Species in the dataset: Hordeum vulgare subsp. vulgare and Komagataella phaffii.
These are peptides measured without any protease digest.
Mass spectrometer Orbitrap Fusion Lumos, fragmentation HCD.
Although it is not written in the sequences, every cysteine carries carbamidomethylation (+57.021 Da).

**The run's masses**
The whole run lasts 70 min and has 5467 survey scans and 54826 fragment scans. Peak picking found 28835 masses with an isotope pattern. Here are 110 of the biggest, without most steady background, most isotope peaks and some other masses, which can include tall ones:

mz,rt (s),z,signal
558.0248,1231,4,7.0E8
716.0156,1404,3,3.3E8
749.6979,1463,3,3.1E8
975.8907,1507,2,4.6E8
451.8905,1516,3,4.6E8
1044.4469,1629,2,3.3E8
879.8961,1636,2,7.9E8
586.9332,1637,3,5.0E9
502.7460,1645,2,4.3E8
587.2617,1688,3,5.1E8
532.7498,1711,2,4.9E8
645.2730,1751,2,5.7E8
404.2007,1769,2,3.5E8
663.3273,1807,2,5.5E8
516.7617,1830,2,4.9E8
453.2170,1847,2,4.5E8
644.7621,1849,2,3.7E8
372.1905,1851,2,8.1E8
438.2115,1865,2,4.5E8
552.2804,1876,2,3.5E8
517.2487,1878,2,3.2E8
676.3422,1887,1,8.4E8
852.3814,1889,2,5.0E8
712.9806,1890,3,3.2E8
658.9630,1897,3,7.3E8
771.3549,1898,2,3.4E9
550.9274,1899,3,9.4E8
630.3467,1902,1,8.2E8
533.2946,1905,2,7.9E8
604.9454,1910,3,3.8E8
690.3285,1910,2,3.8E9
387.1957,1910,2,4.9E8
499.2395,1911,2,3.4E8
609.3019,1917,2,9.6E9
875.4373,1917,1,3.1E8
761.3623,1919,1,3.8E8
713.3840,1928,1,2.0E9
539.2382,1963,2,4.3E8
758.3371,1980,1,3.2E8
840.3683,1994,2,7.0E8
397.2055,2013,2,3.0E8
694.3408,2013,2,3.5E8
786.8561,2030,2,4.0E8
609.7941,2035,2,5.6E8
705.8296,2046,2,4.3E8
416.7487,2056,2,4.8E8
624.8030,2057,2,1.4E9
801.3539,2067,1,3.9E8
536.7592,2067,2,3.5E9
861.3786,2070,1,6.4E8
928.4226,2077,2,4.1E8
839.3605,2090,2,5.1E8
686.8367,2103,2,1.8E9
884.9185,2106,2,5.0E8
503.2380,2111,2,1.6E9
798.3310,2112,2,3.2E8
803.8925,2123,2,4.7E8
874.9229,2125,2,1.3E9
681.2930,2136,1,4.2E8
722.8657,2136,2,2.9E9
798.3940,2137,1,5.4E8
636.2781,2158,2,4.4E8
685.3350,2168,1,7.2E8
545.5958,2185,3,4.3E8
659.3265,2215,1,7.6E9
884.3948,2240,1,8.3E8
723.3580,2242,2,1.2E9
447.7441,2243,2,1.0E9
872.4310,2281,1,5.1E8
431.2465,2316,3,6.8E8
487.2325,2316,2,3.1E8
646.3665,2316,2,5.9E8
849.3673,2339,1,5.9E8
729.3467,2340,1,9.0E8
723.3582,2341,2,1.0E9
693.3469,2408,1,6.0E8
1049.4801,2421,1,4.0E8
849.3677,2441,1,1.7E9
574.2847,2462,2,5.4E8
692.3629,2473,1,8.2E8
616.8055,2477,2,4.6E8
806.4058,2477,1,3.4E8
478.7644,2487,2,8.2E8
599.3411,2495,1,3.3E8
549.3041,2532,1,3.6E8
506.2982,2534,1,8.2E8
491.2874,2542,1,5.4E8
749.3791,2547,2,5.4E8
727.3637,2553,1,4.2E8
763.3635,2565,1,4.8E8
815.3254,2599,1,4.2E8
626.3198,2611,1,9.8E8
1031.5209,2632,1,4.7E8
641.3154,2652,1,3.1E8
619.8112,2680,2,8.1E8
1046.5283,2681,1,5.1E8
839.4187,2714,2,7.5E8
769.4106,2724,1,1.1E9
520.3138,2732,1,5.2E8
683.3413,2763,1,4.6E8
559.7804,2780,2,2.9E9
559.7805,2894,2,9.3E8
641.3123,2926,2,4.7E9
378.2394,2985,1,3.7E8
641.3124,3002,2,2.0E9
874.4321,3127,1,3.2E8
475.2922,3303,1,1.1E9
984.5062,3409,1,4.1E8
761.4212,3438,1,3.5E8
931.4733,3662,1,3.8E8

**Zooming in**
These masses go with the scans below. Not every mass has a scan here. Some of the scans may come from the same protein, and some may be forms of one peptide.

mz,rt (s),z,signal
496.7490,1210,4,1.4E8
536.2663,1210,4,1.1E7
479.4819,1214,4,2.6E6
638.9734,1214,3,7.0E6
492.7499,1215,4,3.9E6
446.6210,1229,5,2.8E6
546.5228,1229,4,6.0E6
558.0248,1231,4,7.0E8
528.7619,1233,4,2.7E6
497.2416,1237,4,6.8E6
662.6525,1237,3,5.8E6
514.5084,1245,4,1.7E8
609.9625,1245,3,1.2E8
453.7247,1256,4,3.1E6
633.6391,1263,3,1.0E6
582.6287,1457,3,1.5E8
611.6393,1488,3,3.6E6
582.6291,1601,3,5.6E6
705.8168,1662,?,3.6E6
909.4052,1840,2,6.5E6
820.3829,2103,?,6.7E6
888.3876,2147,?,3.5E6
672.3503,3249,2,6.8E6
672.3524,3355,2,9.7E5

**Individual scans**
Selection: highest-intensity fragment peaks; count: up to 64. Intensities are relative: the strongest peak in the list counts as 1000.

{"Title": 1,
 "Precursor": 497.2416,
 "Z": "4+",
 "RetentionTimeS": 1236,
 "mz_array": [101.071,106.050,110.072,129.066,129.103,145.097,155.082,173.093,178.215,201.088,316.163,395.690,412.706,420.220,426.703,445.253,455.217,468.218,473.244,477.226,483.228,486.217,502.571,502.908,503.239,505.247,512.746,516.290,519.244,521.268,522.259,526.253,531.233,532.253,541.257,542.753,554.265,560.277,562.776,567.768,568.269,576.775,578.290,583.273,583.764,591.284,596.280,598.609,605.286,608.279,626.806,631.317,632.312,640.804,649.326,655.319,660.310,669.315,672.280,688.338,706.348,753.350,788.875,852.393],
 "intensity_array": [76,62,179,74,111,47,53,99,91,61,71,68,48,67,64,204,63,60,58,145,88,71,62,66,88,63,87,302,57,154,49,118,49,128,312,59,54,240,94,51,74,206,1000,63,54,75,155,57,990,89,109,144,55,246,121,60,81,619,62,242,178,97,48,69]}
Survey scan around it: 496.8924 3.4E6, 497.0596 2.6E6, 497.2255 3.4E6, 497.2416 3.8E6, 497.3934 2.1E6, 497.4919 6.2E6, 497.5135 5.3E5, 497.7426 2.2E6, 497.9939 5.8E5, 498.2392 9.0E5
ID: AEETRAGHTAGAGAGAGTRASS (99%)
Protein: Oleosin (LOC123447301, A0A8I6XLI2, Hordeum vulgare)
Labelled peaks:
- 101.071: internal AG-CO
- 106.050: y1
- 110.072: imm. H
- 129.066: internal AG
- 173.093: a2
- 201.088: b2
- 316.163: y7-H2O²⁺
- 420.220: y4
- 426.703: b8²⁺
- 468.218: b9-H2O²⁺
- 477.226: b9²⁺
- 512.746: b10²⁺
- 521.268: y5
- 532.253: b11-H2O²⁺
- 541.257: b11²⁺
- 560.277: y6-H2O
- 576.775: b12²⁺
- 578.290: y6
- 596.280: b13-H2O²⁺
- 605.286: b13²⁺
- 631.317: y7-H2O
- 640.804: b14²⁺
- 649.326: y7
- 660.310: b15-H2O²⁺
- 669.315: b15²⁺
- 688.338: y8-H2O
- 706.348: y8
- 852.393: b8

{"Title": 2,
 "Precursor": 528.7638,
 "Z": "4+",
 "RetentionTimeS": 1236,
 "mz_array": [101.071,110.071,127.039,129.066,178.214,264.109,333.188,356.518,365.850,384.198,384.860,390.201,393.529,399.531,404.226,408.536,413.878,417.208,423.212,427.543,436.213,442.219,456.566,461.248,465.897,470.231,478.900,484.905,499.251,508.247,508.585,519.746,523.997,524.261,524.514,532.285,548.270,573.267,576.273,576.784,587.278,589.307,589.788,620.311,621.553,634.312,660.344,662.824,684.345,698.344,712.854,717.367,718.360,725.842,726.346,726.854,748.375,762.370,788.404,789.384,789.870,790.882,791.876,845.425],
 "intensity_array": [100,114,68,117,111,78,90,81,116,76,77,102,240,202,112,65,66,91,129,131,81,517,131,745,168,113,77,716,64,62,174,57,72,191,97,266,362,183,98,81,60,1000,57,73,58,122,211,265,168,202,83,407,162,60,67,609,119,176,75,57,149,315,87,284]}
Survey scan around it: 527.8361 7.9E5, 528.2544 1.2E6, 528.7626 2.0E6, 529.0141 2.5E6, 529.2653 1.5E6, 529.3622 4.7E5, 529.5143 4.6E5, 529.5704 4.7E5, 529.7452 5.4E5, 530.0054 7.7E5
ID: QSRAEETRAGHTAGAGAGAGTR (90%)
Protein: Oleosin (LOC123447301, A0A8I6XLI2, Hordeum vulgare)
Labelled peaks:
- 101.071: a1
- 110.071: imm. H
- 129.066: internal AG
- 333.188: y3
- 404.226: y4
- 408.536: b11³⁺
- 442.219: b12³⁺
- 461.248: y5
- 465.897: b13³⁺
- 484.905: b14³⁺
- 508.585: b15³⁺
- 524.261: parent-H2O⁴⁺
- 524.514: parent-H2O⁴⁺ iso1
- 532.285: y6
- 589.307: y7
- 660.344: y8
- 662.824: b12²⁺
- 698.344: b13²⁺
- 717.367: y9
- 726.854: b14²⁺
- 762.370: b15²⁺
- 788.404: y10
- 790.882: b16²⁺

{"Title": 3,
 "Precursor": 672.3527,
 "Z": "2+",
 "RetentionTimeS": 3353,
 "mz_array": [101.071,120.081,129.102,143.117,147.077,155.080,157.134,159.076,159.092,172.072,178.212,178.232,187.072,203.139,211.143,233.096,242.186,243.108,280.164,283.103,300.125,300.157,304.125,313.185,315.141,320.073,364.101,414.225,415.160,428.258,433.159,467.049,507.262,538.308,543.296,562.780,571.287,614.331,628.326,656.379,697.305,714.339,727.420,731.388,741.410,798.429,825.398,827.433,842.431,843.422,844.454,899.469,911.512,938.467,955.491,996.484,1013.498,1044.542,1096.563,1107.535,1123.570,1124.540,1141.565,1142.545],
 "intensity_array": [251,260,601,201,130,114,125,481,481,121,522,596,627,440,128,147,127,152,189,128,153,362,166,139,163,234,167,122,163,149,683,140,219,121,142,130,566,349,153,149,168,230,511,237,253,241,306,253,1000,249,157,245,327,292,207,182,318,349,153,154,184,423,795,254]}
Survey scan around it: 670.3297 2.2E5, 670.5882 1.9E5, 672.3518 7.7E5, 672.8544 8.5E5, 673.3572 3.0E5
ID: DAIKWLDGNQLA (99%)
Protein: Heat shock cognate 70 kDa protein (LOC123449008, A0A8I6XGI0, Hordeum vulgare)
Labelled peaks:
- 101.071: imm. Q
- 159.076: a2
- 159.092: imm. W
- 172.072: internal GN
- 187.072: b2
- 203.139: y2
- 242.186: internal IK
- 243.108: internal NQ
- 300.157: b3
- 313.185: y3-H2O
- 415.160: internal DGNQ
- 428.258: b4
- 507.262: b9²⁺
- 543.296: internal KWLD
- 562.780: b10-NH3²⁺
- 571.287: b10²⁺
- 614.331: b5
- 727.420: b6
- 842.431: b7
- 899.469: b8
- 996.484: b9-NH3
- 1013.498: b9
- 1044.542: y9
- 1123.570: b10-H2O
- 1124.540: b10-NH3
- 1141.565: b10

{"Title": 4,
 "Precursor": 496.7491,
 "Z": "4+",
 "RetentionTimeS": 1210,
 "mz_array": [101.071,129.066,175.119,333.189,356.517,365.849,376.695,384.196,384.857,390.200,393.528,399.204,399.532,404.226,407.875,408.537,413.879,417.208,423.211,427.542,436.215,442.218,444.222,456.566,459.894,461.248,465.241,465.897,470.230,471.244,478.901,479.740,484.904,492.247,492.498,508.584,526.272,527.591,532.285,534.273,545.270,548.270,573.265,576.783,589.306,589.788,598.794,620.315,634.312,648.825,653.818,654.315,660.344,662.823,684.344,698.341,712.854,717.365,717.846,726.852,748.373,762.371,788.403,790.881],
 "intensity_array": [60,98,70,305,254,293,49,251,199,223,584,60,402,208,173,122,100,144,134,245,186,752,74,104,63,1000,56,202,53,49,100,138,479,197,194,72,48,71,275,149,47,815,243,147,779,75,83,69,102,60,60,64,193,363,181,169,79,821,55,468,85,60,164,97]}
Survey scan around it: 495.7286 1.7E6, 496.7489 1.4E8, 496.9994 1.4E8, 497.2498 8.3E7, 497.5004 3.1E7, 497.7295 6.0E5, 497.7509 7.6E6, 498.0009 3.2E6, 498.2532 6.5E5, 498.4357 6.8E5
Compared with scan 2, the neutral mass is about 128.06 Da lighter. Shared peaks include scan 2's y3, y4, y5, y6, y7, y8, y9 and y10. Moved by the same mass, divided by the ion's charge: scan 2's b11³⁺ to 365.849 (b10³⁺ here), b12²⁺ to 598.794 (b11²⁺ here), b12³⁺ to 399.532 (b11³⁺ here), b13²⁺ to 634.312 (b12²⁺ here), b13³⁺ to 423.211 (b12³⁺ here).
ID: SRAEETRAGHTAGAGAGAGTR (99%)
Protein: Oleosin (LOC123447301, A0A8I6XLI2, Hordeum vulgare)
Labelled peaks:
- 101.071: internal AG-CO
- 129.066: internal AG
- 175.119: y1
- 333.189: y3
- 365.849: b10³⁺
- 399.532: b11³⁺
- 404.226: y4
- 423.211: b12³⁺
- 442.218: b13³⁺
- 444.222: b4
- 461.248: y5
- 465.897: b14³⁺
- 471.244: y16³⁺
- 479.740: b9²⁺
- 484.904: b15³⁺
- 492.247: parent-H2O⁴⁺
- 492.498: parent-NH3⁴⁺
- 508.584: b16³⁺
- 527.591: b17³⁺
- 532.285: y6
- 545.270: a5
- 548.270: b10²⁺
- 573.265: b5
- 589.306: y7
- 589.788: b11-H2O²⁺
- 598.794: b11²⁺
- 634.312: b12²⁺
- 653.818: b13-H2O²⁺
- 654.315: b13-NH3²⁺
- 660.344: y8
- 662.823: b13²⁺
- 698.341: b14²⁺
- 717.365: y9
- 717.846: b15-H2O²⁺
- 726.852: b15²⁺
- 762.371: b16²⁺
- 788.403: y10
- 790.881: b17²⁺

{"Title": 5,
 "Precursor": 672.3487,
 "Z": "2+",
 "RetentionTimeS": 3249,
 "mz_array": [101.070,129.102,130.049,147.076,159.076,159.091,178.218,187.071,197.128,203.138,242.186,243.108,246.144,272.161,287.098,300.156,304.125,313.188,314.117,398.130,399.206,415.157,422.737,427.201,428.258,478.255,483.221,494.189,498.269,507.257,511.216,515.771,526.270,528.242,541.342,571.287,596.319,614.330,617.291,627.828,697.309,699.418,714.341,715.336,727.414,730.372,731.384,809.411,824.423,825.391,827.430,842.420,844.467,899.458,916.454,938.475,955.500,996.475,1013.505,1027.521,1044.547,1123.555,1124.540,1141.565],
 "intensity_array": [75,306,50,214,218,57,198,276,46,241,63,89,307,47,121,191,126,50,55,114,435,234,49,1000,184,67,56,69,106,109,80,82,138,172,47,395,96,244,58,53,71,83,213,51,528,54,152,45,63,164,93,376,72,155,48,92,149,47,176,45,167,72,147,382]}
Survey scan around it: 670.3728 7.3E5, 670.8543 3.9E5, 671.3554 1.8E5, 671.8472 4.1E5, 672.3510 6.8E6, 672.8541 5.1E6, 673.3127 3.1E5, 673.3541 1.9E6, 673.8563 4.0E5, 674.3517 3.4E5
The same precursor as scan 3, but 2 min earlier. Shared peaks include scan 3's b6, b8, b9, b9²⁺, b10, b10²⁺, y2 and y9.
ID: DAIKWLDGNQLA (90%)
Protein: Heat shock cognate 70 kDa protein (LOC123449008, A0A8I6XGI0, Hordeum vulgare)
Labelled peaks:
- 101.070: imm. Q
- 159.076: a2
- 159.091: imm. W
- 187.071: b2
- 203.138: y2
- 242.186: internal IK
- 243.108: internal NQ
- 272.161: a3
- 287.098: internal DGN
- 300.156: b3
- 313.188: y3-H2O
- 415.157: internal DGNQ
- 507.257: b9²⁺
- 571.287: b10²⁺
- 596.319: b5-H2O
- 614.330: b5
- 617.291: y6
- 627.828: b11²⁺
- 699.418: a6
- 727.414: b6
- 730.372: y7
- 824.423: b7-H2O
- 899.458: b8
- 916.454: y8
- 996.475: b9-NH3
- 1013.505: b9
- 1027.521: y9-NH3
- 1044.547: y9
- 1123.555: b10-H2O
- 1124.540: b10-NH3
- 1141.565: b10

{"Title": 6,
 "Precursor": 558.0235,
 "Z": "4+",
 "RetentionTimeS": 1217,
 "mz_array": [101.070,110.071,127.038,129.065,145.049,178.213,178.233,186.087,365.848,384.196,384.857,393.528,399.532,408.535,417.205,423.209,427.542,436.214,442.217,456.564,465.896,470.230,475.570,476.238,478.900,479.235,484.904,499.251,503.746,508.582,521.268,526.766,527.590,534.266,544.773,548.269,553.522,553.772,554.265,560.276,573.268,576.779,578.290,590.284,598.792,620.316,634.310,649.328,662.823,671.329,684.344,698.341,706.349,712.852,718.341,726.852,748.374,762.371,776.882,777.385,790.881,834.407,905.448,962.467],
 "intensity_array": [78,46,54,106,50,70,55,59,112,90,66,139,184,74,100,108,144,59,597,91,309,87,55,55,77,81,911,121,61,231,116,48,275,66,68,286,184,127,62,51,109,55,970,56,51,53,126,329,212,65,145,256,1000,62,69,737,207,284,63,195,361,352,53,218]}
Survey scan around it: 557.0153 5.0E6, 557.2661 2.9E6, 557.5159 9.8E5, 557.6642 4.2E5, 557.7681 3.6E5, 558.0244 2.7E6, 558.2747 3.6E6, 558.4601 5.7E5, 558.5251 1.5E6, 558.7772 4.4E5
Against scan 1, the neutral mass is about 243.13 Da heavier. The peaks in common include that scan's y5, y6, y7 and y8. Shifted by that mass, divided by the ion's charge: scan 1's b8²⁺ to 548.269 (b10²⁺ here), b9²⁺ to 598.792 (b11²⁺ here), b10²⁺ to 634.310 (b12²⁺ here), b11²⁺ to 662.823 (b13²⁺ here), b12²⁺ to 698.341 (b14²⁺ here).
ID: SRAEETRAGHTAGAGAGAGTRASS (90%)
Protein: Oleosin (LOC123447301, A0A8I6XLI2, Hordeum vulgare)
Labelled peaks:
- 101.070: internal AG-CO
- 110.071: imm. H
- 129.065: internal AG
- 186.087: internal GAG
- 365.848: b10³⁺
- 399.532: b11³⁺
- 423.209: b12³⁺
- 442.217: b13³⁺
- 465.896: b14³⁺
- 484.904: b15³⁺
- 508.582: b16³⁺
- 521.268: y5
- 527.590: b17³⁺
- 548.269: b10²⁺
- 553.522: parent-H2O⁴⁺
- 553.772: parent-NH3⁴⁺
- 560.276: y6-H2O
- 573.268: b5
- 578.290: y6
- 590.284: b11-NH3²⁺
- 598.792: b11²⁺
- 634.310: b12²⁺
- 649.328: y7
- 662.823: b13²⁺
- 698.341: b14²⁺
- 706.349: y8
- 718.341: b15-NH3²⁺
- 726.852: b15²⁺
- 762.371: b16²⁺
- 777.385: y9
- 790.881: b17²⁺
- 834.407: y10
- 905.448: y11
- 962.467: y12

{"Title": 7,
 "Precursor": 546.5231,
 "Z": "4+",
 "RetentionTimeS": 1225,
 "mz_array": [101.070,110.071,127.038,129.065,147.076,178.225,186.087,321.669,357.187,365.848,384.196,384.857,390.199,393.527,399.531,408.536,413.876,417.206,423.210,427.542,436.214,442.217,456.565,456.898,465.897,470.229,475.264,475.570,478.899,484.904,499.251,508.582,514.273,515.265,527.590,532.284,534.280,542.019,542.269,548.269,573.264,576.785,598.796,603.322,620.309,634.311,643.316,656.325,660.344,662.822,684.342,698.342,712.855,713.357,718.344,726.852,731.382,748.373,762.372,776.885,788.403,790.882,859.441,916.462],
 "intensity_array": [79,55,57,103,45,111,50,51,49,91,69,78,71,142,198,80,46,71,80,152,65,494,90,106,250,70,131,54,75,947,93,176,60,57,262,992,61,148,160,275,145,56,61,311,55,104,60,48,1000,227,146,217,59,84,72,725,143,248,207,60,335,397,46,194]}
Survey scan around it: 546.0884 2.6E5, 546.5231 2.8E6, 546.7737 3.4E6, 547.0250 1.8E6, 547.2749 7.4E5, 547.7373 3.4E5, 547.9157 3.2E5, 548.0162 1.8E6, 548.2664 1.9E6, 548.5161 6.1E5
Relative to scan 2, the neutral mass is about 71.04 Da heavier. Shared peaks include scan 2's b12³⁺, b13²⁺, b13³⁺, b14²⁺, b14³⁺, b15²⁺, b15³⁺ and b16²⁺. Moved by the same mass: scan 2's y4 to 475.264 (y5 here), y5 to 532.284 (y6 here), y6 to 603.322 (y7 here), y7 to 660.344 (y8 here), y8 to 731.382 (y9 here).
ID: QSRAEETRAGHTAGAGAGAGTRA (90%)
Protein: Oleosin (LOC123447301, A0A8I6XLI2, Hordeum vulgare)
Labelled peaks:
- 101.070: a1
- 110.071: imm. H
- 129.065: internal AG
- 186.087: internal GAG
- 321.669: y8-H2O²⁺
- 357.187: y9-H2O²⁺
- 408.536: b11³⁺
- 442.217: b12³⁺
- 465.897: b13³⁺
- 475.264: y5
- 484.904: b14³⁺
- 508.582: b15³⁺
- 514.273: y6-H2O
- 527.590: b16³⁺
- 532.284: y6
- 542.019: parent-H2O⁴⁺
- 542.269: parent-NH3⁴⁺
- 603.322: y7
- 643.316: y8-NH3
- 660.344: y8
- 662.822: b12²⁺
- 698.342: b13²⁺
- 718.344: b14-NH3²⁺
- 726.852: b14²⁺
- 731.382: y9
- 762.372: b15²⁺
- 788.403: y10
- 790.882: b16²⁺
- 859.441: y11

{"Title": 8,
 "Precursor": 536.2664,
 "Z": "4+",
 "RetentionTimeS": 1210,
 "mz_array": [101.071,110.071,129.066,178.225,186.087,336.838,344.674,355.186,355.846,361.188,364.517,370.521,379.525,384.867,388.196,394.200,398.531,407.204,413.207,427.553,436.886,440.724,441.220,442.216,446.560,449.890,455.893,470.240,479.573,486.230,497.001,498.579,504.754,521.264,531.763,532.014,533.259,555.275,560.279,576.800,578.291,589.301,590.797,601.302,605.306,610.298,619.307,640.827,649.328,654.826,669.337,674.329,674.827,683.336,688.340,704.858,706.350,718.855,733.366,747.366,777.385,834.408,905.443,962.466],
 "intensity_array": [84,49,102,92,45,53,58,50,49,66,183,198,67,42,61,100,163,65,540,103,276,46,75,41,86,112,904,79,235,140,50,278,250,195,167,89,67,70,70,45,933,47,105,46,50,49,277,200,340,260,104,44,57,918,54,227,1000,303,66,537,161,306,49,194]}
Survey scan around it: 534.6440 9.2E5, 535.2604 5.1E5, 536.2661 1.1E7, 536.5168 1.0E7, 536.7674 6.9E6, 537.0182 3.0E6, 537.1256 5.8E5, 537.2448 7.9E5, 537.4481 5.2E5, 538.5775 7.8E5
Relative to scan 6, this peptide measures about 87.03 Da lighter. Shared peaks include scan 6's y5, y6, y7, y8, y9, y10, y11 and y12. Moved by the same mass, divided by the ion's charge: that scan's b5 to 486.230 (b4 here), b10²⁺ to 504.754 (b9²⁺ here), b10³⁺ to 336.838 (b9³⁺ here), b11²⁺ to 555.275 (b10²⁺ here), b11³⁺ to 370.521 (b10³⁺ here).
ID: RAEETRAGHTAGAGAGAGTRASS (99%)
Protein: Oleosin (LOC123447301, A0A8I6XLI2, Hordeum vulgare)
Labelled peaks:
- 101.071: internal AG-CO
- 110.071: imm. H
- 129.066: internal AG
- 186.087: internal GAG
- 336.838: b9³⁺
- 344.674: y8-H2O²⁺
- 370.521: b10³⁺
- 394.200: b11³⁺
- 413.207: b12³⁺
- 436.886: b13³⁺
- 455.893: b14³⁺
- 479.573: b15³⁺
- 486.230: b4
- 498.579: b16³⁺
- 504.754: b9²⁺
- 521.264: y5
- 531.763: parent-H2O⁴⁺
- 532.014: parent-NH3⁴⁺
- 555.275: b10²⁺
- 560.279: y6-H2O
- 578.291: y6
- 590.797: b11²⁺
- 610.298: b12-H2O²⁺
- 619.307: b12²⁺
- 649.328: y7
- 654.826: b13²⁺
- 674.329: b14-H2O²⁺
- 674.827: b14-NH3²⁺
- 683.336: b14²⁺
- 688.340: y8-H2O
- 706.350: y8
- 718.855: b15²⁺
- 747.366: b16²⁺
- 777.385: y9
- 834.408: y10
- 905.443: y11
- 962.466: y12

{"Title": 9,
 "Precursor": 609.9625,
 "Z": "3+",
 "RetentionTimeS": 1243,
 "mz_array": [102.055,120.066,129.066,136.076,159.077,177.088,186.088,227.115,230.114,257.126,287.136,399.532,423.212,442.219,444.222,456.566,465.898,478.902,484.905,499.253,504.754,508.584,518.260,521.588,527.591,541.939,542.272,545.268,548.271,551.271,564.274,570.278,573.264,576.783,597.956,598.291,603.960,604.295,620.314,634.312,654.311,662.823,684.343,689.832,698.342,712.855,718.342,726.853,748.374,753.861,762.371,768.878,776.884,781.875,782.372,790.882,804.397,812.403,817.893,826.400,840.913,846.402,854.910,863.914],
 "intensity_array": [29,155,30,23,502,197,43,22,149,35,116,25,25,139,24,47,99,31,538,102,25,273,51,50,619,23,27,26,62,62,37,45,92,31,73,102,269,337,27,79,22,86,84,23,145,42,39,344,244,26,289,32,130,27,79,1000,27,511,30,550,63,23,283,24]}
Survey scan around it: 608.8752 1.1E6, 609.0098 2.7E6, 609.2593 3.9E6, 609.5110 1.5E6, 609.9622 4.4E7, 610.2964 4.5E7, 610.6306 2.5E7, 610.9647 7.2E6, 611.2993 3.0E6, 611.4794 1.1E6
Compared with scan 4, the neutral mass is about 156.10 Da lighter. Shared peaks include scan 4's b5, b10²⁺, b12²⁺, b13²⁺, b14²⁺, b15²⁺, b16²⁺ and b17²⁺. Shifted by that mass: scan 4's y3 to 177.088 (y2 here).
ID: SRAEETRAGHTAGAGAGAGT (99%)
Protein: Oleosin (LOC123447301, A0A8I6XLI2, Hordeum vulgare)
Labelled peaks:
- 102.055: y1-H2O
- 120.066: y1
- 129.066: internal AG
- 159.077: y2-H2O
- 177.088: y2
- 186.088: internal GAG
- 227.115: b2-NH3
- 230.114: y3-H2O
- 257.126: internal AGAG
- 287.136: b5²⁺
- 442.219: b8-H2O²⁺
- 444.222: b4
- 545.268: a5
- 548.271: b10²⁺
- 573.264: b5
- 603.960: parent-H2O³⁺
- 604.295: parent-H2O³⁺ iso1
- 634.312: b12²⁺
- 654.311: b13-NH3²⁺
- 662.823: b13²⁺
- 689.832: b14-NH3²⁺
- 698.342: b14²⁺
- 718.342: b15-NH3²⁺
- 726.853: b15²⁺
- 753.861: b16-NH3²⁺
- 762.371: b16²⁺
- 781.875: b17-H2O²⁺
- 782.372: b17-NH3²⁺
- 790.882: b17²⁺
- 812.403: b7-H2O
- 817.893: b18-NH3²⁺
- 826.400: b18²⁺
- 846.402: b19-NH3²⁺
- 854.910: b19²⁺

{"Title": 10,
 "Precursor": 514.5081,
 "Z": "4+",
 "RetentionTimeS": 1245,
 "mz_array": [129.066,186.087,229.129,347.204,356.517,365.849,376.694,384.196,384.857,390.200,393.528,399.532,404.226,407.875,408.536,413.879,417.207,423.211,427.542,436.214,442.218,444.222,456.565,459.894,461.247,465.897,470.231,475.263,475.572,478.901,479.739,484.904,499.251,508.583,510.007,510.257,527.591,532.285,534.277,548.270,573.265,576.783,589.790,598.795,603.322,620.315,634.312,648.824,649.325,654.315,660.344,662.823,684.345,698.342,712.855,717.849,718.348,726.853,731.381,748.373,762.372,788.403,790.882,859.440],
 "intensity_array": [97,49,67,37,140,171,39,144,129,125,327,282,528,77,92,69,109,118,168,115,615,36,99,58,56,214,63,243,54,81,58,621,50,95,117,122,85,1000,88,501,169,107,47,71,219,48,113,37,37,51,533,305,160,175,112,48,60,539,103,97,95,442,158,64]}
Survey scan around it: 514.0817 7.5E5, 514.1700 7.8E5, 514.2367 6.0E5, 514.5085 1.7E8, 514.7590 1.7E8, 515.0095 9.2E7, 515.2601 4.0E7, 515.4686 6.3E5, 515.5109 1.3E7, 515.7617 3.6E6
Compared with scan 4, this peptide measures about 71.04 Da heavier. Shared peaks include that scan's b14²⁺, b14³⁺, b15²⁺, b15³⁺, b16²⁺, b16³⁺, b17²⁺ and b17³⁺. Moved by the same mass: scan 4's y3 to 404.226 (y4 here), y4 to 475.263 (y5 here), y5 to 532.285 (y6 here), y6 to 603.322 (y7 here), y7 to 660.344 (y8 here).
ID: SRAEETRAGHTAGAGAGAGTRA (99%)
Protein: Oleosin (LOC123447301, A0A8I6XLI2, Hordeum vulgare)
Labelled peaks:
- 129.066: internal AG
- 186.087: internal GAG
- 229.129: y2-NH3
- 347.204: y3
- 365.849: b10³⁺
- 399.532: b11³⁺
- 404.226: y4
- 423.211: b12³⁺
- 442.218: b13³⁺
- 444.222: b4
- 465.897: b14³⁺
- 475.263: y5
- 479.739: b9²⁺
- 484.904: b15³⁺
- 508.583: b16³⁺
- 510.007: parent-H2O⁴⁺
- 510.257: parent-NH3⁴⁺
- 527.591: b17³⁺
- 532.285: y6
- 548.270: b10²⁺
- 573.265: b5
- 589.790: b11-H2O²⁺
- 598.795: b11²⁺
- 603.322: y7
- 634.312: b12²⁺
- 654.315: b13-NH3²⁺
- 660.344: y8
- 662.823: b13²⁺
- 698.342: b14²⁺
- 717.849: b15-H2O²⁺
- 718.348: b15-H2O²⁺ iso1
- 726.853: b15²⁺
- 731.381: y9
- 762.372: b16²⁺
- 788.403: y10
- 790.882: b17²⁺
- 859.440: y11

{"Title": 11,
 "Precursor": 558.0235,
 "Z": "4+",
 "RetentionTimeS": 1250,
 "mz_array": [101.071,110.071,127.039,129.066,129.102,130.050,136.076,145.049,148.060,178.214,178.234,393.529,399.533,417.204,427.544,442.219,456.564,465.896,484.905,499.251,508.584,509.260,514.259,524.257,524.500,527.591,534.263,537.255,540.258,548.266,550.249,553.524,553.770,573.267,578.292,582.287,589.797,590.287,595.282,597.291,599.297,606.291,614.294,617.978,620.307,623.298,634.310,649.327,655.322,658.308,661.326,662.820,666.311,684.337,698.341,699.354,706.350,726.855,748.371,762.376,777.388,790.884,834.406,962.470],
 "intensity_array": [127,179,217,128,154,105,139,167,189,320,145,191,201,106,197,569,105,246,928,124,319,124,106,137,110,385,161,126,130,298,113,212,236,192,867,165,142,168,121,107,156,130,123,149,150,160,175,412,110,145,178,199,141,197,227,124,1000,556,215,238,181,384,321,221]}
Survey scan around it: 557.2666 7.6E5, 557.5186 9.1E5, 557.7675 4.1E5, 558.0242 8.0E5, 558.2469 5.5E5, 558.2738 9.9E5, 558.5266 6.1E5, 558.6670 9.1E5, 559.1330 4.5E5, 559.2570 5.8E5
Same precursor as scan 6. The peaks in common include that scan's b17²⁺, b17³⁺, y6, y7, y8, y9, y10 and y12.
ID: SRAEETRAGHTAGAGAGAGTRASS (90%)
Protein: Oleosin (LOC123447301, A0A8I6XLI2, Hordeum vulgare)
Labelled peaks:
- 101.071: internal AG-CO
- 110.071: imm. H
- 129.066: internal AG
- 399.533: b11³⁺
- 442.219: b13³⁺
- 465.896: b14³⁺
- 484.905: b15³⁺
- 508.584: b16³⁺
- 527.591: b17³⁺
- 548.266: b10²⁺
- 553.524: parent-H2O⁴⁺
- 553.770: parent-NH3⁴⁺
- 573.267: b5
- 578.292: y6
- 589.797: b11-H2O²⁺
- 590.287: b11-NH3²⁺
- 634.310: b12²⁺
- 649.327: y7
- 662.820: b13²⁺
- 698.341: b14²⁺
- 706.350: y8
- 726.855: b15²⁺
- 762.376: b16²⁺
- 777.388: y9
- 790.884: b17²⁺
- 834.406: y10
- 962.470: y12

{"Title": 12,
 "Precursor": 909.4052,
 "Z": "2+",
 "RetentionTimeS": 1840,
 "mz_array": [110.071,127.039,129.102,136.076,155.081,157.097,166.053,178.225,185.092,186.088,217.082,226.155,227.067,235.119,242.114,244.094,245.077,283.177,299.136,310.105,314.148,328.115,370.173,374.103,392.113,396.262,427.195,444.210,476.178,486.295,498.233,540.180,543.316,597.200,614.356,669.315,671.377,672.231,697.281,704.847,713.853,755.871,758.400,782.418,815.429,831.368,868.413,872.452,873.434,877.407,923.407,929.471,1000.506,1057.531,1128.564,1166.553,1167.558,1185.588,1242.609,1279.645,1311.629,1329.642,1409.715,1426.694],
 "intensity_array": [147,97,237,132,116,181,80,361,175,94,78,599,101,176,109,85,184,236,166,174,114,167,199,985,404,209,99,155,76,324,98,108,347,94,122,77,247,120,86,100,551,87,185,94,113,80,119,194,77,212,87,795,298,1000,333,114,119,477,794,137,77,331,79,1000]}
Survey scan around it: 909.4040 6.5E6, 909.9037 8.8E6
ID: EDM(+15.99)PSGGAGAGGGSGAGPKIE (99%)
Protein: Heat shock cognate 70 kDa protein (LOC123449008, A0A8I6XGI0, Hordeum vulgare)
Labelled peaks:
- 155.081: internal GP
- 157.097: internal PS-CO
- 185.092: internal PS
- 186.088: internal GGA
- 217.082: a2
- 226.155: internal PK
- 227.067: b2-H2O
- 242.114: internal PSG
- 245.077: b2
- 283.177: internal GPK
- 299.136: internal PSGG
- 328.115: b3-CH4SO
- 370.173: internal PSGGA
- 374.103: b3-H2O
- 392.113: b3
- 396.262: internal GPKI
- 427.195: internal PSGGAG
- 486.295: y4
- 543.316: y5
- 614.356: y6
- 671.377: y7
- 672.231: b7-H2O
- 697.281: b8-CH4SO
- 704.847: y18-H2O²⁺
- 713.853: y18²⁺
- 758.400: y8
- 815.429: y9
- 872.452: y10
- 877.407: parent-CH4SO²⁺
- 929.471: y11
- 1000.506: y12
- 1057.531: y13
- 1128.564: y14
- 1185.588: y15
- 1242.609: y16
- 1311.629: y17-H2O
- 1329.642: y17
- 1426.694: y18

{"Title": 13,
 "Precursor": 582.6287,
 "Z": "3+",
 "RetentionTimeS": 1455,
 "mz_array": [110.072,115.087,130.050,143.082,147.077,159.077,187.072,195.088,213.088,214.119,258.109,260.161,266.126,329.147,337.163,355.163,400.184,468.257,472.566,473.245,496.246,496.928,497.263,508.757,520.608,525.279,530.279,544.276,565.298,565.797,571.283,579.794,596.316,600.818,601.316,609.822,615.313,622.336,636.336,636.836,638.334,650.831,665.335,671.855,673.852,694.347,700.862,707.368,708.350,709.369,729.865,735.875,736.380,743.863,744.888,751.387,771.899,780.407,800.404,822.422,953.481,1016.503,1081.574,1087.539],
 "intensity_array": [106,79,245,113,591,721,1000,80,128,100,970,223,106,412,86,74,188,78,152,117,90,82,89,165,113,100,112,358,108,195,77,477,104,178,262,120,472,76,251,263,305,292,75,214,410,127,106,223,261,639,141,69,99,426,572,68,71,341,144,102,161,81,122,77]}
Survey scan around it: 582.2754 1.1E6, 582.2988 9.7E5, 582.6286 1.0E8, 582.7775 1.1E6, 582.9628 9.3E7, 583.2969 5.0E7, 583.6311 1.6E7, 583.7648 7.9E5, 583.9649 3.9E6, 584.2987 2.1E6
ID: DAAAAAGHKTQQAGHAIQ (99%)
Protein: Oleosin (LOC123447301, A0A8I6XLI2, Hordeum vulgare)
Labelled peaks:
- 110.072: imm. H
- 115.087: internal AA-CO
- 130.050: y1-NH3
- 143.082: internal AA
- 147.077: y1
- 159.077: a2
- 187.072: b2
- 195.088: internal GH
- 214.119: internal AAA
- 258.109: b3
- 260.161: y2
- 266.126: internal AGH
- 329.147: b4
- 337.163: internal AAGH
- 400.184: b5
- 468.257: y4
- 496.928: y15³⁺
- 497.263: y15³⁺ iso1
- 520.608: y16³⁺
- 525.279: y5
- 596.316: y6
- 600.818: y11-H2O²⁺
- 601.316: y11-H2O²⁺ iso1
- 609.822: y11²⁺
- 638.334: y12²⁺
- 665.335: y13-NH3²⁺
- 673.852: y13²⁺
- 700.862: y14-NH3²⁺
- 708.350: b15²⁺
- 709.369: y14²⁺
- 736.380: y15-NH3²⁺
- 743.863: b16²⁺
- 744.888: y15²⁺
- 771.899: y16-NH3²⁺
- 780.407: y16²⁺
- 800.404: b17²⁺
- 953.481: y9
- 1081.574: y10

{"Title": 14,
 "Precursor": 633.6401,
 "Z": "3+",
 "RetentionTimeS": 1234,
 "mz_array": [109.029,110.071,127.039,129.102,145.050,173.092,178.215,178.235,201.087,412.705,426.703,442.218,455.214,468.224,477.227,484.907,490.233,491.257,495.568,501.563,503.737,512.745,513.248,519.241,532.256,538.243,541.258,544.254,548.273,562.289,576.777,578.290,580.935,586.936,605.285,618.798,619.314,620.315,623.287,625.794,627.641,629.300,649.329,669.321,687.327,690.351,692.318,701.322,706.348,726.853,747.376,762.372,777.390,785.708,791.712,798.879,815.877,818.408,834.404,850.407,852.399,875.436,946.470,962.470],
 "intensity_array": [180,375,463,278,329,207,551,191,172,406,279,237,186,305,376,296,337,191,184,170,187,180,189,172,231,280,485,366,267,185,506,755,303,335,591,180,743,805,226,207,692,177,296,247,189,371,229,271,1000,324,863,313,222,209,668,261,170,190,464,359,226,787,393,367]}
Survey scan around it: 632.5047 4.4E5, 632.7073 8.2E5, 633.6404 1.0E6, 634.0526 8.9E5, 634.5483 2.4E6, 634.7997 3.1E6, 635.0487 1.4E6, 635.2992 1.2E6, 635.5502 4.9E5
Against scan 1, the neutral mass is about 87.04 Da lighter. Shared peaks include that scan's b8, b8²⁺, b9²⁺, b10²⁺, b11²⁺, b12²⁺, b13²⁺ and b15²⁺. Shifted by that mass: that scan's y6 to 491.257 (y5 here), y7 to 562.289 (y6 here), y8 to 619.314 (y7 here).
ID: AEETRAGHTAGAGAGAGTRAS (99%)
Protein: Oleosin (LOC123447301, A0A8I6XLI2, Hordeum vulgare)
Labelled peaks:
- 110.071: imm. H
- 173.092: a2
- 201.087: b2
- 426.703: b8²⁺
- 468.224: b9-H2O²⁺
- 477.227: b9²⁺
- 491.257: y5
- 503.737: b10-H2O²⁺
- 512.745: b10²⁺
- 513.248: b10²⁺ iso1
- 532.256: b11-H2O²⁺
- 541.258: b11²⁺
- 562.289: y6
- 576.777: b12²⁺
- 605.285: b13²⁺
- 619.314: y7
- 627.641: parent-H2O³⁺
- 669.321: b15²⁺
- 690.351: y8
- 747.376: y9
- 818.408: y10
- 852.399: b8
- 875.436: y11
- 946.470: y12

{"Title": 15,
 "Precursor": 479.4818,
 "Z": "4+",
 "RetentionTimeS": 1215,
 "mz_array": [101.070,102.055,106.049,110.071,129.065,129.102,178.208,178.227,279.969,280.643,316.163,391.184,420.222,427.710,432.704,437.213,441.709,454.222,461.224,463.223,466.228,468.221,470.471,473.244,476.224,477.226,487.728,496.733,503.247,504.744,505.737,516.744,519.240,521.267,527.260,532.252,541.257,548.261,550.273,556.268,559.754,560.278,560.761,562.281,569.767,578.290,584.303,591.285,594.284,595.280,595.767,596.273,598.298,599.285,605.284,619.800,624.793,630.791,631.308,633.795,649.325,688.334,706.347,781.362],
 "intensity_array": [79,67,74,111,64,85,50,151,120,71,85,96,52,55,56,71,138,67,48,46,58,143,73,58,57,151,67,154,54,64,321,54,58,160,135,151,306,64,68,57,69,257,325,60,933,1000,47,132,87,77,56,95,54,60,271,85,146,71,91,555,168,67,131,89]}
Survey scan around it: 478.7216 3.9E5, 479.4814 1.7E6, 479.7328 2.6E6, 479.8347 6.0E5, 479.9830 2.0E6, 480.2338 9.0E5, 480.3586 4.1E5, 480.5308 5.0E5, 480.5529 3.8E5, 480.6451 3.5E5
Relative to scan 1, this peptide measures about 71.04 Da lighter. The peaks in common include that scan's y1, y4, y5, y6, y7 and y8. Shifted by that mass, divided by the ion's charge: scan 1's b8 to 781.362 (b7 here), b8²⁺ to 391.184 (b7²⁺ here), b9²⁺ to 441.709 (b8²⁺ here), b10²⁺ to 477.226 (b9²⁺ here), b11²⁺ to 505.737 (b10²⁺ here).
ID: EETRAGHTAGAGAGAGTRASS (99%)
Protein: Oleosin (LOC123447301, A0A8I6XLI2, Hordeum vulgare)
Labelled peaks:
- 101.070: internal AG-CO
- 102.055: a1
- 106.049: y1
- 110.071: imm. H
- 129.065: internal AG
- 280.643: y6-H2O²⁺
- 316.163: y7-H2O²⁺
- 391.184: b7²⁺
- 420.222: y4
- 432.704: b8-H2O²⁺
- 441.709: b8²⁺
- 468.221: b9-H2O²⁺
- 477.226: b9²⁺
- 496.733: b10-H2O²⁺
- 505.737: b10²⁺
- 521.267: y5
- 532.252: b11-H2O²⁺
- 541.257: b11²⁺
- 560.278: y6-H2O
- 560.761: b12-H2O²⁺
- 569.767: b12²⁺
- 578.290: y6
- 596.273: b13-H2O²⁺
- 605.284: b13²⁺
- 624.793: b14-H2O²⁺
- 631.308: y7-H2O
- 633.795: b14²⁺
- 649.325: y7
- 688.334: y8-H2O
- 706.347: y8
- 781.362: b7

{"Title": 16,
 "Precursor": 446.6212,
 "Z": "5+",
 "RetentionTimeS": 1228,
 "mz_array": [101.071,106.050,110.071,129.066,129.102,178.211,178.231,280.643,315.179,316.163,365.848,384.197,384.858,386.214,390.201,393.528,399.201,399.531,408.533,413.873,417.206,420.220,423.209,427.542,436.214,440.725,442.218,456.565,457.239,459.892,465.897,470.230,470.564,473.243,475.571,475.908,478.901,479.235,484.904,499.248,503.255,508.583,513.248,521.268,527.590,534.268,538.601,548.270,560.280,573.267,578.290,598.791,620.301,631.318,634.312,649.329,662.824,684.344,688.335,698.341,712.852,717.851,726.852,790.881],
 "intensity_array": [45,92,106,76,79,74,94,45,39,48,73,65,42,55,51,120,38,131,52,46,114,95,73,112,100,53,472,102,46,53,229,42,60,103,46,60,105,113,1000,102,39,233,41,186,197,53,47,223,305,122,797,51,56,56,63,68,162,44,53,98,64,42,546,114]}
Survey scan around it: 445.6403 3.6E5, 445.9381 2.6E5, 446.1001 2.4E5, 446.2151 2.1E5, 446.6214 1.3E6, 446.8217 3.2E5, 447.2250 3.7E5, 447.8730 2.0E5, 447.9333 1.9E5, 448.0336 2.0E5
The same neutral mass as scan 6, at another charge and at about the same time. Shared peaks include that scan's b15²⁺, b15³⁺, b16³⁺, b17²⁺, b17³⁺, y5, y6 and y7.
ID: SRAEETRAGHTAGAGAGAGTRASS (99%)
Protein: Oleosin (LOC123447301, A0A8I6XLI2, Hordeum vulgare)
Labelled peaks:
- 101.071: internal AG-CO
- 106.050: y1
- 110.071: imm. H
- 129.066: internal AG
- 280.643: y6-H2O²⁺
- 315.179: b3
- 316.163: y7-H2O²⁺
- 365.848: b10³⁺
- 386.214: internal TRAG
- 399.531: b11³⁺
- 420.220: y4
- 423.209: b12³⁺
- 442.218: b13³⁺
- 465.897: b14³⁺
- 484.904: b15³⁺
- 503.255: y5-H2O
- 508.583: b16³⁺
- 521.268: y5
- 527.590: b17³⁺
- 548.270: b10²⁺
- 560.280: y6-H2O
- 573.267: b5
- 578.290: y6
- 598.791: b11²⁺
- 631.318: y7-H2O
- 634.312: b12²⁺
- 649.329: y7
- 662.824: b13²⁺
- 688.335: y8-H2O
- 698.341: b14²⁺
- 717.851: b15-H2O²⁺
- 726.852: b15²⁺
- 790.881: b17²⁺

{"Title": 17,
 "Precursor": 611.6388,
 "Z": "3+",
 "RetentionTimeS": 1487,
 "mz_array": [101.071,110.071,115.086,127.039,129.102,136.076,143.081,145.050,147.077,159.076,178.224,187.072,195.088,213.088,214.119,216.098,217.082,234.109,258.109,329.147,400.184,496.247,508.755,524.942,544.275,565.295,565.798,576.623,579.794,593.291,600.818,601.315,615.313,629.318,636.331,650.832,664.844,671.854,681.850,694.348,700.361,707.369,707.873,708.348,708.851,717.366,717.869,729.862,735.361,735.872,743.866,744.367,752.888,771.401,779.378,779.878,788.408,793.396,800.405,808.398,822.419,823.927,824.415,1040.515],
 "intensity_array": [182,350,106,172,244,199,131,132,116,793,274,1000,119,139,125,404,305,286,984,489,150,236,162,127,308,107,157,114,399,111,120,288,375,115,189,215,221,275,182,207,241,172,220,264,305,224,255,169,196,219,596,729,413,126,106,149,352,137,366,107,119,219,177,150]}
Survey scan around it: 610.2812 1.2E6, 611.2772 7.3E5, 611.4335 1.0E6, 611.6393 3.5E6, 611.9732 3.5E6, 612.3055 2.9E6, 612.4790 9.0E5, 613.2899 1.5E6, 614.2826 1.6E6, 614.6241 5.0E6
Compared with scan 13, this peptide measures about 87.03 Da heavier. Recurring here: scan 13's b2, b3, b4, b5, b15²⁺, b16²⁺ and b17²⁺. Shifted by that mass, divided by the ion's charge: scan 13's y1 to 234.109 (y2 here), y9 to 1040.515 (y10 here), y12²⁺ to 681.850 (y13²⁺ here), y13²⁺ to 717.366 (y14²⁺ here), y14²⁺ to 752.888 (y15²⁺ here).
ID: DAAAAAGHKTQQAGHAIQS (99%)
Protein: Oleosin (LOC123447301, A0A8I6XLI2, Hordeum vulgare)
Labelled peaks:
- 101.071: imm. Q
- 110.071: imm. H
- 115.086: internal AA-CO
- 143.081: internal AA
- 159.076: a2
- 187.072: b2
- 195.088: internal GH
- 214.119: internal AAA
- 216.098: y2-H2O
- 217.082: y2-NH3
- 234.109: y2
- 258.109: b3
- 329.147: b4
- 400.184: b5
- 681.850: y13²⁺
- 708.348: b15²⁺
- 708.851: y14-NH3²⁺
- 717.366: y14²⁺
- 717.869: y14²⁺ iso1
- 743.866: b16²⁺
- 744.367: y15-NH3²⁺
- 752.888: y15²⁺
- 788.408: y16²⁺
- 793.396: b9
- 800.405: b17²⁺
- 823.927: y17²⁺
- 1040.515: y10

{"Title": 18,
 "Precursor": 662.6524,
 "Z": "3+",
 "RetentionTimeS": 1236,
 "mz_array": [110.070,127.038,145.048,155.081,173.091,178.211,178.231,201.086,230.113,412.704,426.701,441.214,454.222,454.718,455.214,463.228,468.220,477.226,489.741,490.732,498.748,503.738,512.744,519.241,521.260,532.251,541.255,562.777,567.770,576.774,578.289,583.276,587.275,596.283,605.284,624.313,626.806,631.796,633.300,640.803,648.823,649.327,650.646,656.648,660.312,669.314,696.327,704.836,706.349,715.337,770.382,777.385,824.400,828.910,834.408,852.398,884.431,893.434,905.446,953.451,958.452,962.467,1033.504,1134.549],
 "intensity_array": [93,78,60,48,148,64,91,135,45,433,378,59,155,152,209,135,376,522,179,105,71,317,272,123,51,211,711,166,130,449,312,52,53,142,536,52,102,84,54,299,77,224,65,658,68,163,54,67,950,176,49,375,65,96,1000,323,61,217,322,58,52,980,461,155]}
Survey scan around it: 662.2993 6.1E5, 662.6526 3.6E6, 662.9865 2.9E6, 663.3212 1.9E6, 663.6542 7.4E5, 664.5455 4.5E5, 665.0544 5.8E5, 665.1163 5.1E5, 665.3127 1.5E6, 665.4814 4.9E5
The same neutral mass as scan 1, in a different charge state and at about the same time. The peaks in common include that scan's b11²⁺, b12²⁺, b13²⁺, b14²⁺, b15²⁺, y6, y7 and y8.
ID: AEETRAGHTAGAGAGAGTRASS (99%)
Protein: Oleosin (LOC123447301, A0A8I6XLI2, Hordeum vulgare)
Labelled peaks:
- 110.070: imm. H
- 173.091: a2
- 201.086: b2
- 230.113: internal TAG
- 426.701: b8²⁺
- 468.220: b9-H2O²⁺
- 477.226: b9²⁺
- 503.738: b10-H2O²⁺
- 512.744: b10²⁺
- 532.251: b11-H2O²⁺
- 541.255: b11²⁺
- 576.774: b12²⁺
- 578.289: y6
- 587.275: b5
- 596.283: b13-H2O²⁺
- 605.284: b13²⁺
- 631.796: b14-H2O²⁺
- 640.803: b14²⁺
- 649.327: y7
- 656.648: parent-H2O³⁺
- 660.312: b15-H2O²⁺
- 669.314: b15²⁺
- 704.836: b16²⁺
- 706.349: y8
- 715.337: b7
- 777.385: y9
- 824.400: a8
- 828.910: y19²⁺
- 834.408: y10
- 852.398: b8
- 884.431: y20-H2O²⁺
- 893.434: y20²⁺
- 905.446: y11
- 953.451: b9
- 962.467: y12
- 1033.504: y13
- 1134.549: y14

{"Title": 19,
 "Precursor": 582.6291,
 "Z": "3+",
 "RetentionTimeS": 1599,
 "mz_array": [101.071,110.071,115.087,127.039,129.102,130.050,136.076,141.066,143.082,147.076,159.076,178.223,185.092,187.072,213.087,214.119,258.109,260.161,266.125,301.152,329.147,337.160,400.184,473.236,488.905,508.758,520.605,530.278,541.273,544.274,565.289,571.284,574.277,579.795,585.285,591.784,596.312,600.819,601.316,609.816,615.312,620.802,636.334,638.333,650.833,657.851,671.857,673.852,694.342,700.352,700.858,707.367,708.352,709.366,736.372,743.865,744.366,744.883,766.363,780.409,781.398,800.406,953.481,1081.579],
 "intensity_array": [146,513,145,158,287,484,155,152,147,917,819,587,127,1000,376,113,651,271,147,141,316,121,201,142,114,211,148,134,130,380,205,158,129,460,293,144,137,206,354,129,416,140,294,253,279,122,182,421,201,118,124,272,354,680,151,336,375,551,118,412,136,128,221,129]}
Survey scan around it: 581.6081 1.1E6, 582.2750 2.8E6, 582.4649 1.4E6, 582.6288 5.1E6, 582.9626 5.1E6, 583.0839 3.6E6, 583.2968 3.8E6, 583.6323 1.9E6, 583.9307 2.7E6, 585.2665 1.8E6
The same precursor as scan 13, but 2 min later. Shared peaks include that scan's y10, y11²⁺, y12²⁺, y13²⁺, y14²⁺, y15²⁺, y16²⁺ and y16³⁺.
ID: DAAAAAGHKTQQAGHAIQ (99%)
Protein: Oleosin (LOC123447301, A0A8I6XLI2, Hordeum vulgare)
Labelled peaks:
- 101.071: imm. Q
- 110.071: imm. H
- 115.087: internal AA-CO
- 130.050: y1-NH3
- 143.082: internal AA
- 147.076: y1
- 159.076: a2
- 187.072: b2
- 214.119: internal AAA
- 258.109: b3
- 260.161: y2
- 266.125: internal AGH
- 301.152: a4
- 329.147: b4
- 337.160: internal AAGH
- 400.184: b5
- 520.605: y16³⁺
- 596.312: y6
- 600.819: y11-H2O²⁺
- 601.316: y11-NH3²⁺
- 609.816: y11²⁺
- 638.333: y12²⁺
- 673.852: y13²⁺
- 700.858: y14-NH3²⁺
- 708.352: b15²⁺
- 709.366: y14²⁺
- 736.372: y15-NH3²⁺
- 743.865: b16²⁺
- 744.366: b16²⁺ iso1
- 744.883: y15²⁺
- 780.409: y16²⁺
- 800.406: b17²⁺
- 953.481: y9
- 1081.579: y10

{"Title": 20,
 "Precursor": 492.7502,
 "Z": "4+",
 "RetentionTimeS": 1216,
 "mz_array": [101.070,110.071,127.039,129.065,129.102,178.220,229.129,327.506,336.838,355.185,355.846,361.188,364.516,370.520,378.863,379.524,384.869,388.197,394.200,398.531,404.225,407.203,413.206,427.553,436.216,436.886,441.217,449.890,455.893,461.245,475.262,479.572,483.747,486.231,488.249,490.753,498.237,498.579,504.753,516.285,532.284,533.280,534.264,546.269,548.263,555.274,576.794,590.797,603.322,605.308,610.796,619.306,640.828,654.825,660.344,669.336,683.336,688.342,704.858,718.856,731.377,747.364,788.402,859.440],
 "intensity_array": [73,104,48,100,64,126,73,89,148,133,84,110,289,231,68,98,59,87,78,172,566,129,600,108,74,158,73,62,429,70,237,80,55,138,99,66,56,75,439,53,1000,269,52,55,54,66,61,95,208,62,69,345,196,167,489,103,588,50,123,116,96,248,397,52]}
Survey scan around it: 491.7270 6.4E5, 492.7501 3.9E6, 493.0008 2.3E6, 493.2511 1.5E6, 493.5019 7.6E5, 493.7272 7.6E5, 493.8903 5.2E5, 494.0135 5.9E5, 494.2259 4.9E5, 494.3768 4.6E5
Compared with scan 10, the neutral mass is about 87.03 Da lighter. Recurring here: that scan's y4, y5, y6, y7, y8, y9, y10 and y11. Shifted by that mass, divided by the ion's charge: scan 10's b5 to 486.231 (b4 here), b10²⁺ to 504.753 (b9²⁺ here), b10³⁺ to 336.838 (b9³⁺ here), b11²⁺ to 555.274 (b10²⁺ here), b11³⁺ to 370.520 (b10³⁺ here).
ID: RAEETRAGHTAGAGAGAGTRA (99%)
Protein: Oleosin (LOC123447301, A0A8I6XLI2, Hordeum vulgare)
Labelled peaks:
- 101.070: internal AG-CO
- 110.071: imm. H
- 129.065: internal AG
- 229.129: y2-NH3
- 336.838: b9³⁺
- 370.520: b10³⁺
- 394.200: b11³⁺
- 404.225: y4
- 413.206: b12³⁺
- 436.886: b13³⁺
- 455.893: b14³⁺
- 461.245: y16³⁺
- 475.262: y5
- 479.572: b15³⁺
- 486.231: b4
- 488.249: parent-H2O⁴⁺
- 498.579: b16³⁺
- 504.753: b9²⁺
- 532.284: y6
- 546.269: b10-H2O²⁺
- 555.274: b10²⁺
- 590.797: b11²⁺
- 603.322: y7
- 610.796: b12-NH3²⁺
- 619.306: b12²⁺
- 654.825: b13²⁺
- 660.344: y8
- 683.336: b14²⁺
- 718.856: b15²⁺
- 731.377: y9
- 747.364: b16²⁺
- 788.402: y10
- 859.440: y11

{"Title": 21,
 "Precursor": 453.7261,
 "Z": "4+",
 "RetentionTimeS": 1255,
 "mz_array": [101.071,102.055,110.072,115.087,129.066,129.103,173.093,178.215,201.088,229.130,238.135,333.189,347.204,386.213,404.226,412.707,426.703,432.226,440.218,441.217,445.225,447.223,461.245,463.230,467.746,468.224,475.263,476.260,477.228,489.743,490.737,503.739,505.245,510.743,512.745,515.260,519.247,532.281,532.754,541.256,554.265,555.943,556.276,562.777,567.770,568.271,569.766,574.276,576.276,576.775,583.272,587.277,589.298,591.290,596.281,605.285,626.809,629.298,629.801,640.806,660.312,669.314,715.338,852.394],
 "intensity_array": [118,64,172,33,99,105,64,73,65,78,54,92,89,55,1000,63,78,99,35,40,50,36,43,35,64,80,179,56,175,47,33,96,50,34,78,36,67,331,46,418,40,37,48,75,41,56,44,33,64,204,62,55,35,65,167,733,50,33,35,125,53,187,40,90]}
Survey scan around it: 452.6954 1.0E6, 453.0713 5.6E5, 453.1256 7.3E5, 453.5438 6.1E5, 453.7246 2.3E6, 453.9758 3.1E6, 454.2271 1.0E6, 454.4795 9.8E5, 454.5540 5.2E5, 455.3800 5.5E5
Against scan 14, the neutral mass is about 87.02 Da lighter. The peaks in common include that scan's b8, b8²⁺, b9²⁺, b10²⁺, b11²⁺, b12²⁺, b13²⁺ and b15²⁺. Shifted by that mass: that scan's y5 to 404.226 (y4 here), y6 to 475.263 (y5 here), y7 to 532.281 (y6 here).
ID: AEETRAGHTAGAGAGAGTRA (99%)
Protein: Oleosin (LOC123447301, A0A8I6XLI2, Hordeum vulgare)
Labelled peaks:
- 101.071: internal AG-CO
- 102.055: imm. E
- 110.072: imm. H
- 129.066: internal AG
- 173.093: a2
- 201.088: b2
- 229.130: y2-NH3
- 238.135: y5²⁺
- 347.204: y3
- 386.213: y4-H2O
- 404.226: y4
- 426.703: b8²⁺
- 461.245: y16³⁺
- 468.224: b9-H2O²⁺
- 475.263: y5
- 477.228: b9²⁺
- 503.739: b10-H2O²⁺
- 512.745: b10²⁺
- 515.260: y6-NH3
- 532.281: y6
- 541.256: b11²⁺
- 567.770: b12-H2O²⁺
- 568.271: b12-H2O²⁺ iso1
- 576.775: b12²⁺
- 587.277: b5
- 596.281: b13-H2O²⁺
- 605.285: b13²⁺
- 640.806: b14²⁺
- 660.312: b15-H2O²⁺
- 669.314: b15²⁺
- 715.338: b7
- 852.394: b8

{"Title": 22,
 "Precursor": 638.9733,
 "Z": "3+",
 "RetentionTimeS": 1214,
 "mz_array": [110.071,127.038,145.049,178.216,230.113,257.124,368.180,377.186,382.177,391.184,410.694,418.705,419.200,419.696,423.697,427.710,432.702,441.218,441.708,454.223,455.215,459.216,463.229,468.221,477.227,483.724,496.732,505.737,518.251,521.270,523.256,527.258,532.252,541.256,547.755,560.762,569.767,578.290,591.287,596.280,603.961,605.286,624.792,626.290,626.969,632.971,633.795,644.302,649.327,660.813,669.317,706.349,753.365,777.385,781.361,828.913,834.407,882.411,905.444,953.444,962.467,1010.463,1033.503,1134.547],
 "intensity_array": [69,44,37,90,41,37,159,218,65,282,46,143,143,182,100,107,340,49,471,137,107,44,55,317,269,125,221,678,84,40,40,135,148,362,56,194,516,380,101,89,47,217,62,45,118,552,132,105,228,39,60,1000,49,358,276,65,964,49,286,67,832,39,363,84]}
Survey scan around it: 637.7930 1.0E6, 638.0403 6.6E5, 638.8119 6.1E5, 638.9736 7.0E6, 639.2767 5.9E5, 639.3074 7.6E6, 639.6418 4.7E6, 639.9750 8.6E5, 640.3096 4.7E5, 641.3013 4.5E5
The same neutral mass as scan 15, at another charge and at about the same time. Recurring here: that scan's b11²⁺, b12²⁺, b13²⁺, b14²⁺, y5, y6, y7 and y8.
ID: EETRAGHTAGAGAGAGTRASS (99%)
Protein: Oleosin (LOC123447301, A0A8I6XLI2, Hordeum vulgare)
Labelled peaks:
- 110.071: imm. H
- 230.113: internal TAG
- 257.124: internal AGAG
- 382.177: b7-H2O²⁺
- 391.184: b7²⁺
- 432.702: b8-H2O²⁺
- 441.708: b8²⁺
- 468.221: b9-H2O²⁺
- 477.227: b9²⁺
- 496.732: b10-H2O²⁺
- 505.737: b10²⁺
- 521.270: y5
- 532.252: b11-H2O²⁺
- 541.256: b11²⁺
- 560.762: b12-H2O²⁺
- 569.767: b12²⁺
- 578.290: y6
- 596.280: b13-H2O²⁺
- 605.286: b13²⁺
- 624.792: b14-H2O²⁺
- 626.290: b6-H2O
- 632.971: parent-H2O³⁺
- 633.795: b14²⁺
- 644.302: b6
- 649.327: y7
- 669.317: b15²⁺
- 706.349: y8
- 753.365: a7
- 777.385: y9
- 781.361: b7
- 828.913: y19²⁺
- 834.407: y10
- 882.411: b8
- 905.444: y11
- 953.444: b9
- 962.467: y12
- 1010.463: b10
- 1033.503: y13
- 1134.547: y14

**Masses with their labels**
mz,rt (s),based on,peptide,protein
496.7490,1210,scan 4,SRAEETRAGHTAGAGAGAGTR,Oleosin (A0A8I6XLI2)
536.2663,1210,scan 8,RAEETRAGHTAGAGAGAGTRASS,Oleosin (A0A8I6XLI2)
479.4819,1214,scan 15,EETRAGHTAGAGAGAGTRASS,Oleosin (A0A8I6XLI2)
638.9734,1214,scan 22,EETRAGHTAGAGAGAGTRASS,Oleosin (A0A8I6XLI2)
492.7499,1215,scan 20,RAEETRAGHTAGAGAGAGTRA,Oleosin (A0A8I6XLI2)
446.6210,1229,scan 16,SRAEETRAGHTAGAGAGAGTRASS,Oleosin (A0A8I6XLI2)
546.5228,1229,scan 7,QSRAEETRAGHTAGAGAGAGTRA,Oleosin (A0A8I6XLI2)
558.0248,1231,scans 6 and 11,SRAEETRAGHTAGAGAGAGTRASS,Oleosin (A0A8I6XLI2)
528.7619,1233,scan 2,QSRAEETRAGHTAGAGAGAGTR,Oleosin (A0A8I6XLI2)
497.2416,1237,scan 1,AEETRAGHTAGAGAGAGTRASS,Oleosin (A0A8I6XLI2)
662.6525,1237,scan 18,AEETRAGHTAGAGAGAGTRASS,Oleosin (A0A8I6XLI2)
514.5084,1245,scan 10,SRAEETRAGHTAGAGAGAGTRA,Oleosin (A0A8I6XLI2)
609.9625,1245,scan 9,SRAEETRAGHTAGAGAGAGT,Oleosin (A0A8I6XLI2)
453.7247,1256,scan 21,AEETRAGHTAGAGAGAGTRA,Oleosin (A0A8I6XLI2)
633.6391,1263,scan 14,AEETRAGHTAGAGAGAGTRAS,Oleosin (A0A8I6XLI2)
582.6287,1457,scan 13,DAAAAAGHKTQQAGHAIQ,Oleosin (A0A8I6XLI2)
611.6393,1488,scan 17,DAAAAAGHKTQQAGHAIQS,Oleosin (A0A8I6XLI2)
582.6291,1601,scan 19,DAAAAAGHKTQQAGHAIQ,Oleosin (A0A8I6XLI2)
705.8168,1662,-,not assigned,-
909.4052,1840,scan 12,EDM(+15.99)PSGGAGAGGGSGAGPKIE,Heat shock cognate 70 kDa protein (A0A8I6XGI0)
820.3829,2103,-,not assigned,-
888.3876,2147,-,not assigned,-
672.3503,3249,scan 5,DAIKWLDGNQLA,Heat shock cognate 70 kDa protein (A0A8I6XGI0)
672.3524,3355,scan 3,DAIKWLDGNQLA,Heat shock cognate 70 kDa protein (A0A8I6XGI0)

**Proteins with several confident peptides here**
- Scans 1, 2, 4, 6, 7, 8, 9, 10, 11, 13, 14, 15, 16, 17, 18, 19, 20, 21 and 22: 14 peptides of Oleosin (LOC123447301, A0A8I6XLI2, Hordeum vulgare). These scans cover residues 206-247 of its 247 residues.
- Scans 3, 5 and 12: 2 peptides of Heat shock cognate 70 kDa protein (LOC123449008, A0A8I6XGI0, Hordeum vulgare). These scans cover residues 586-597 and 634-654 of its 657 residues.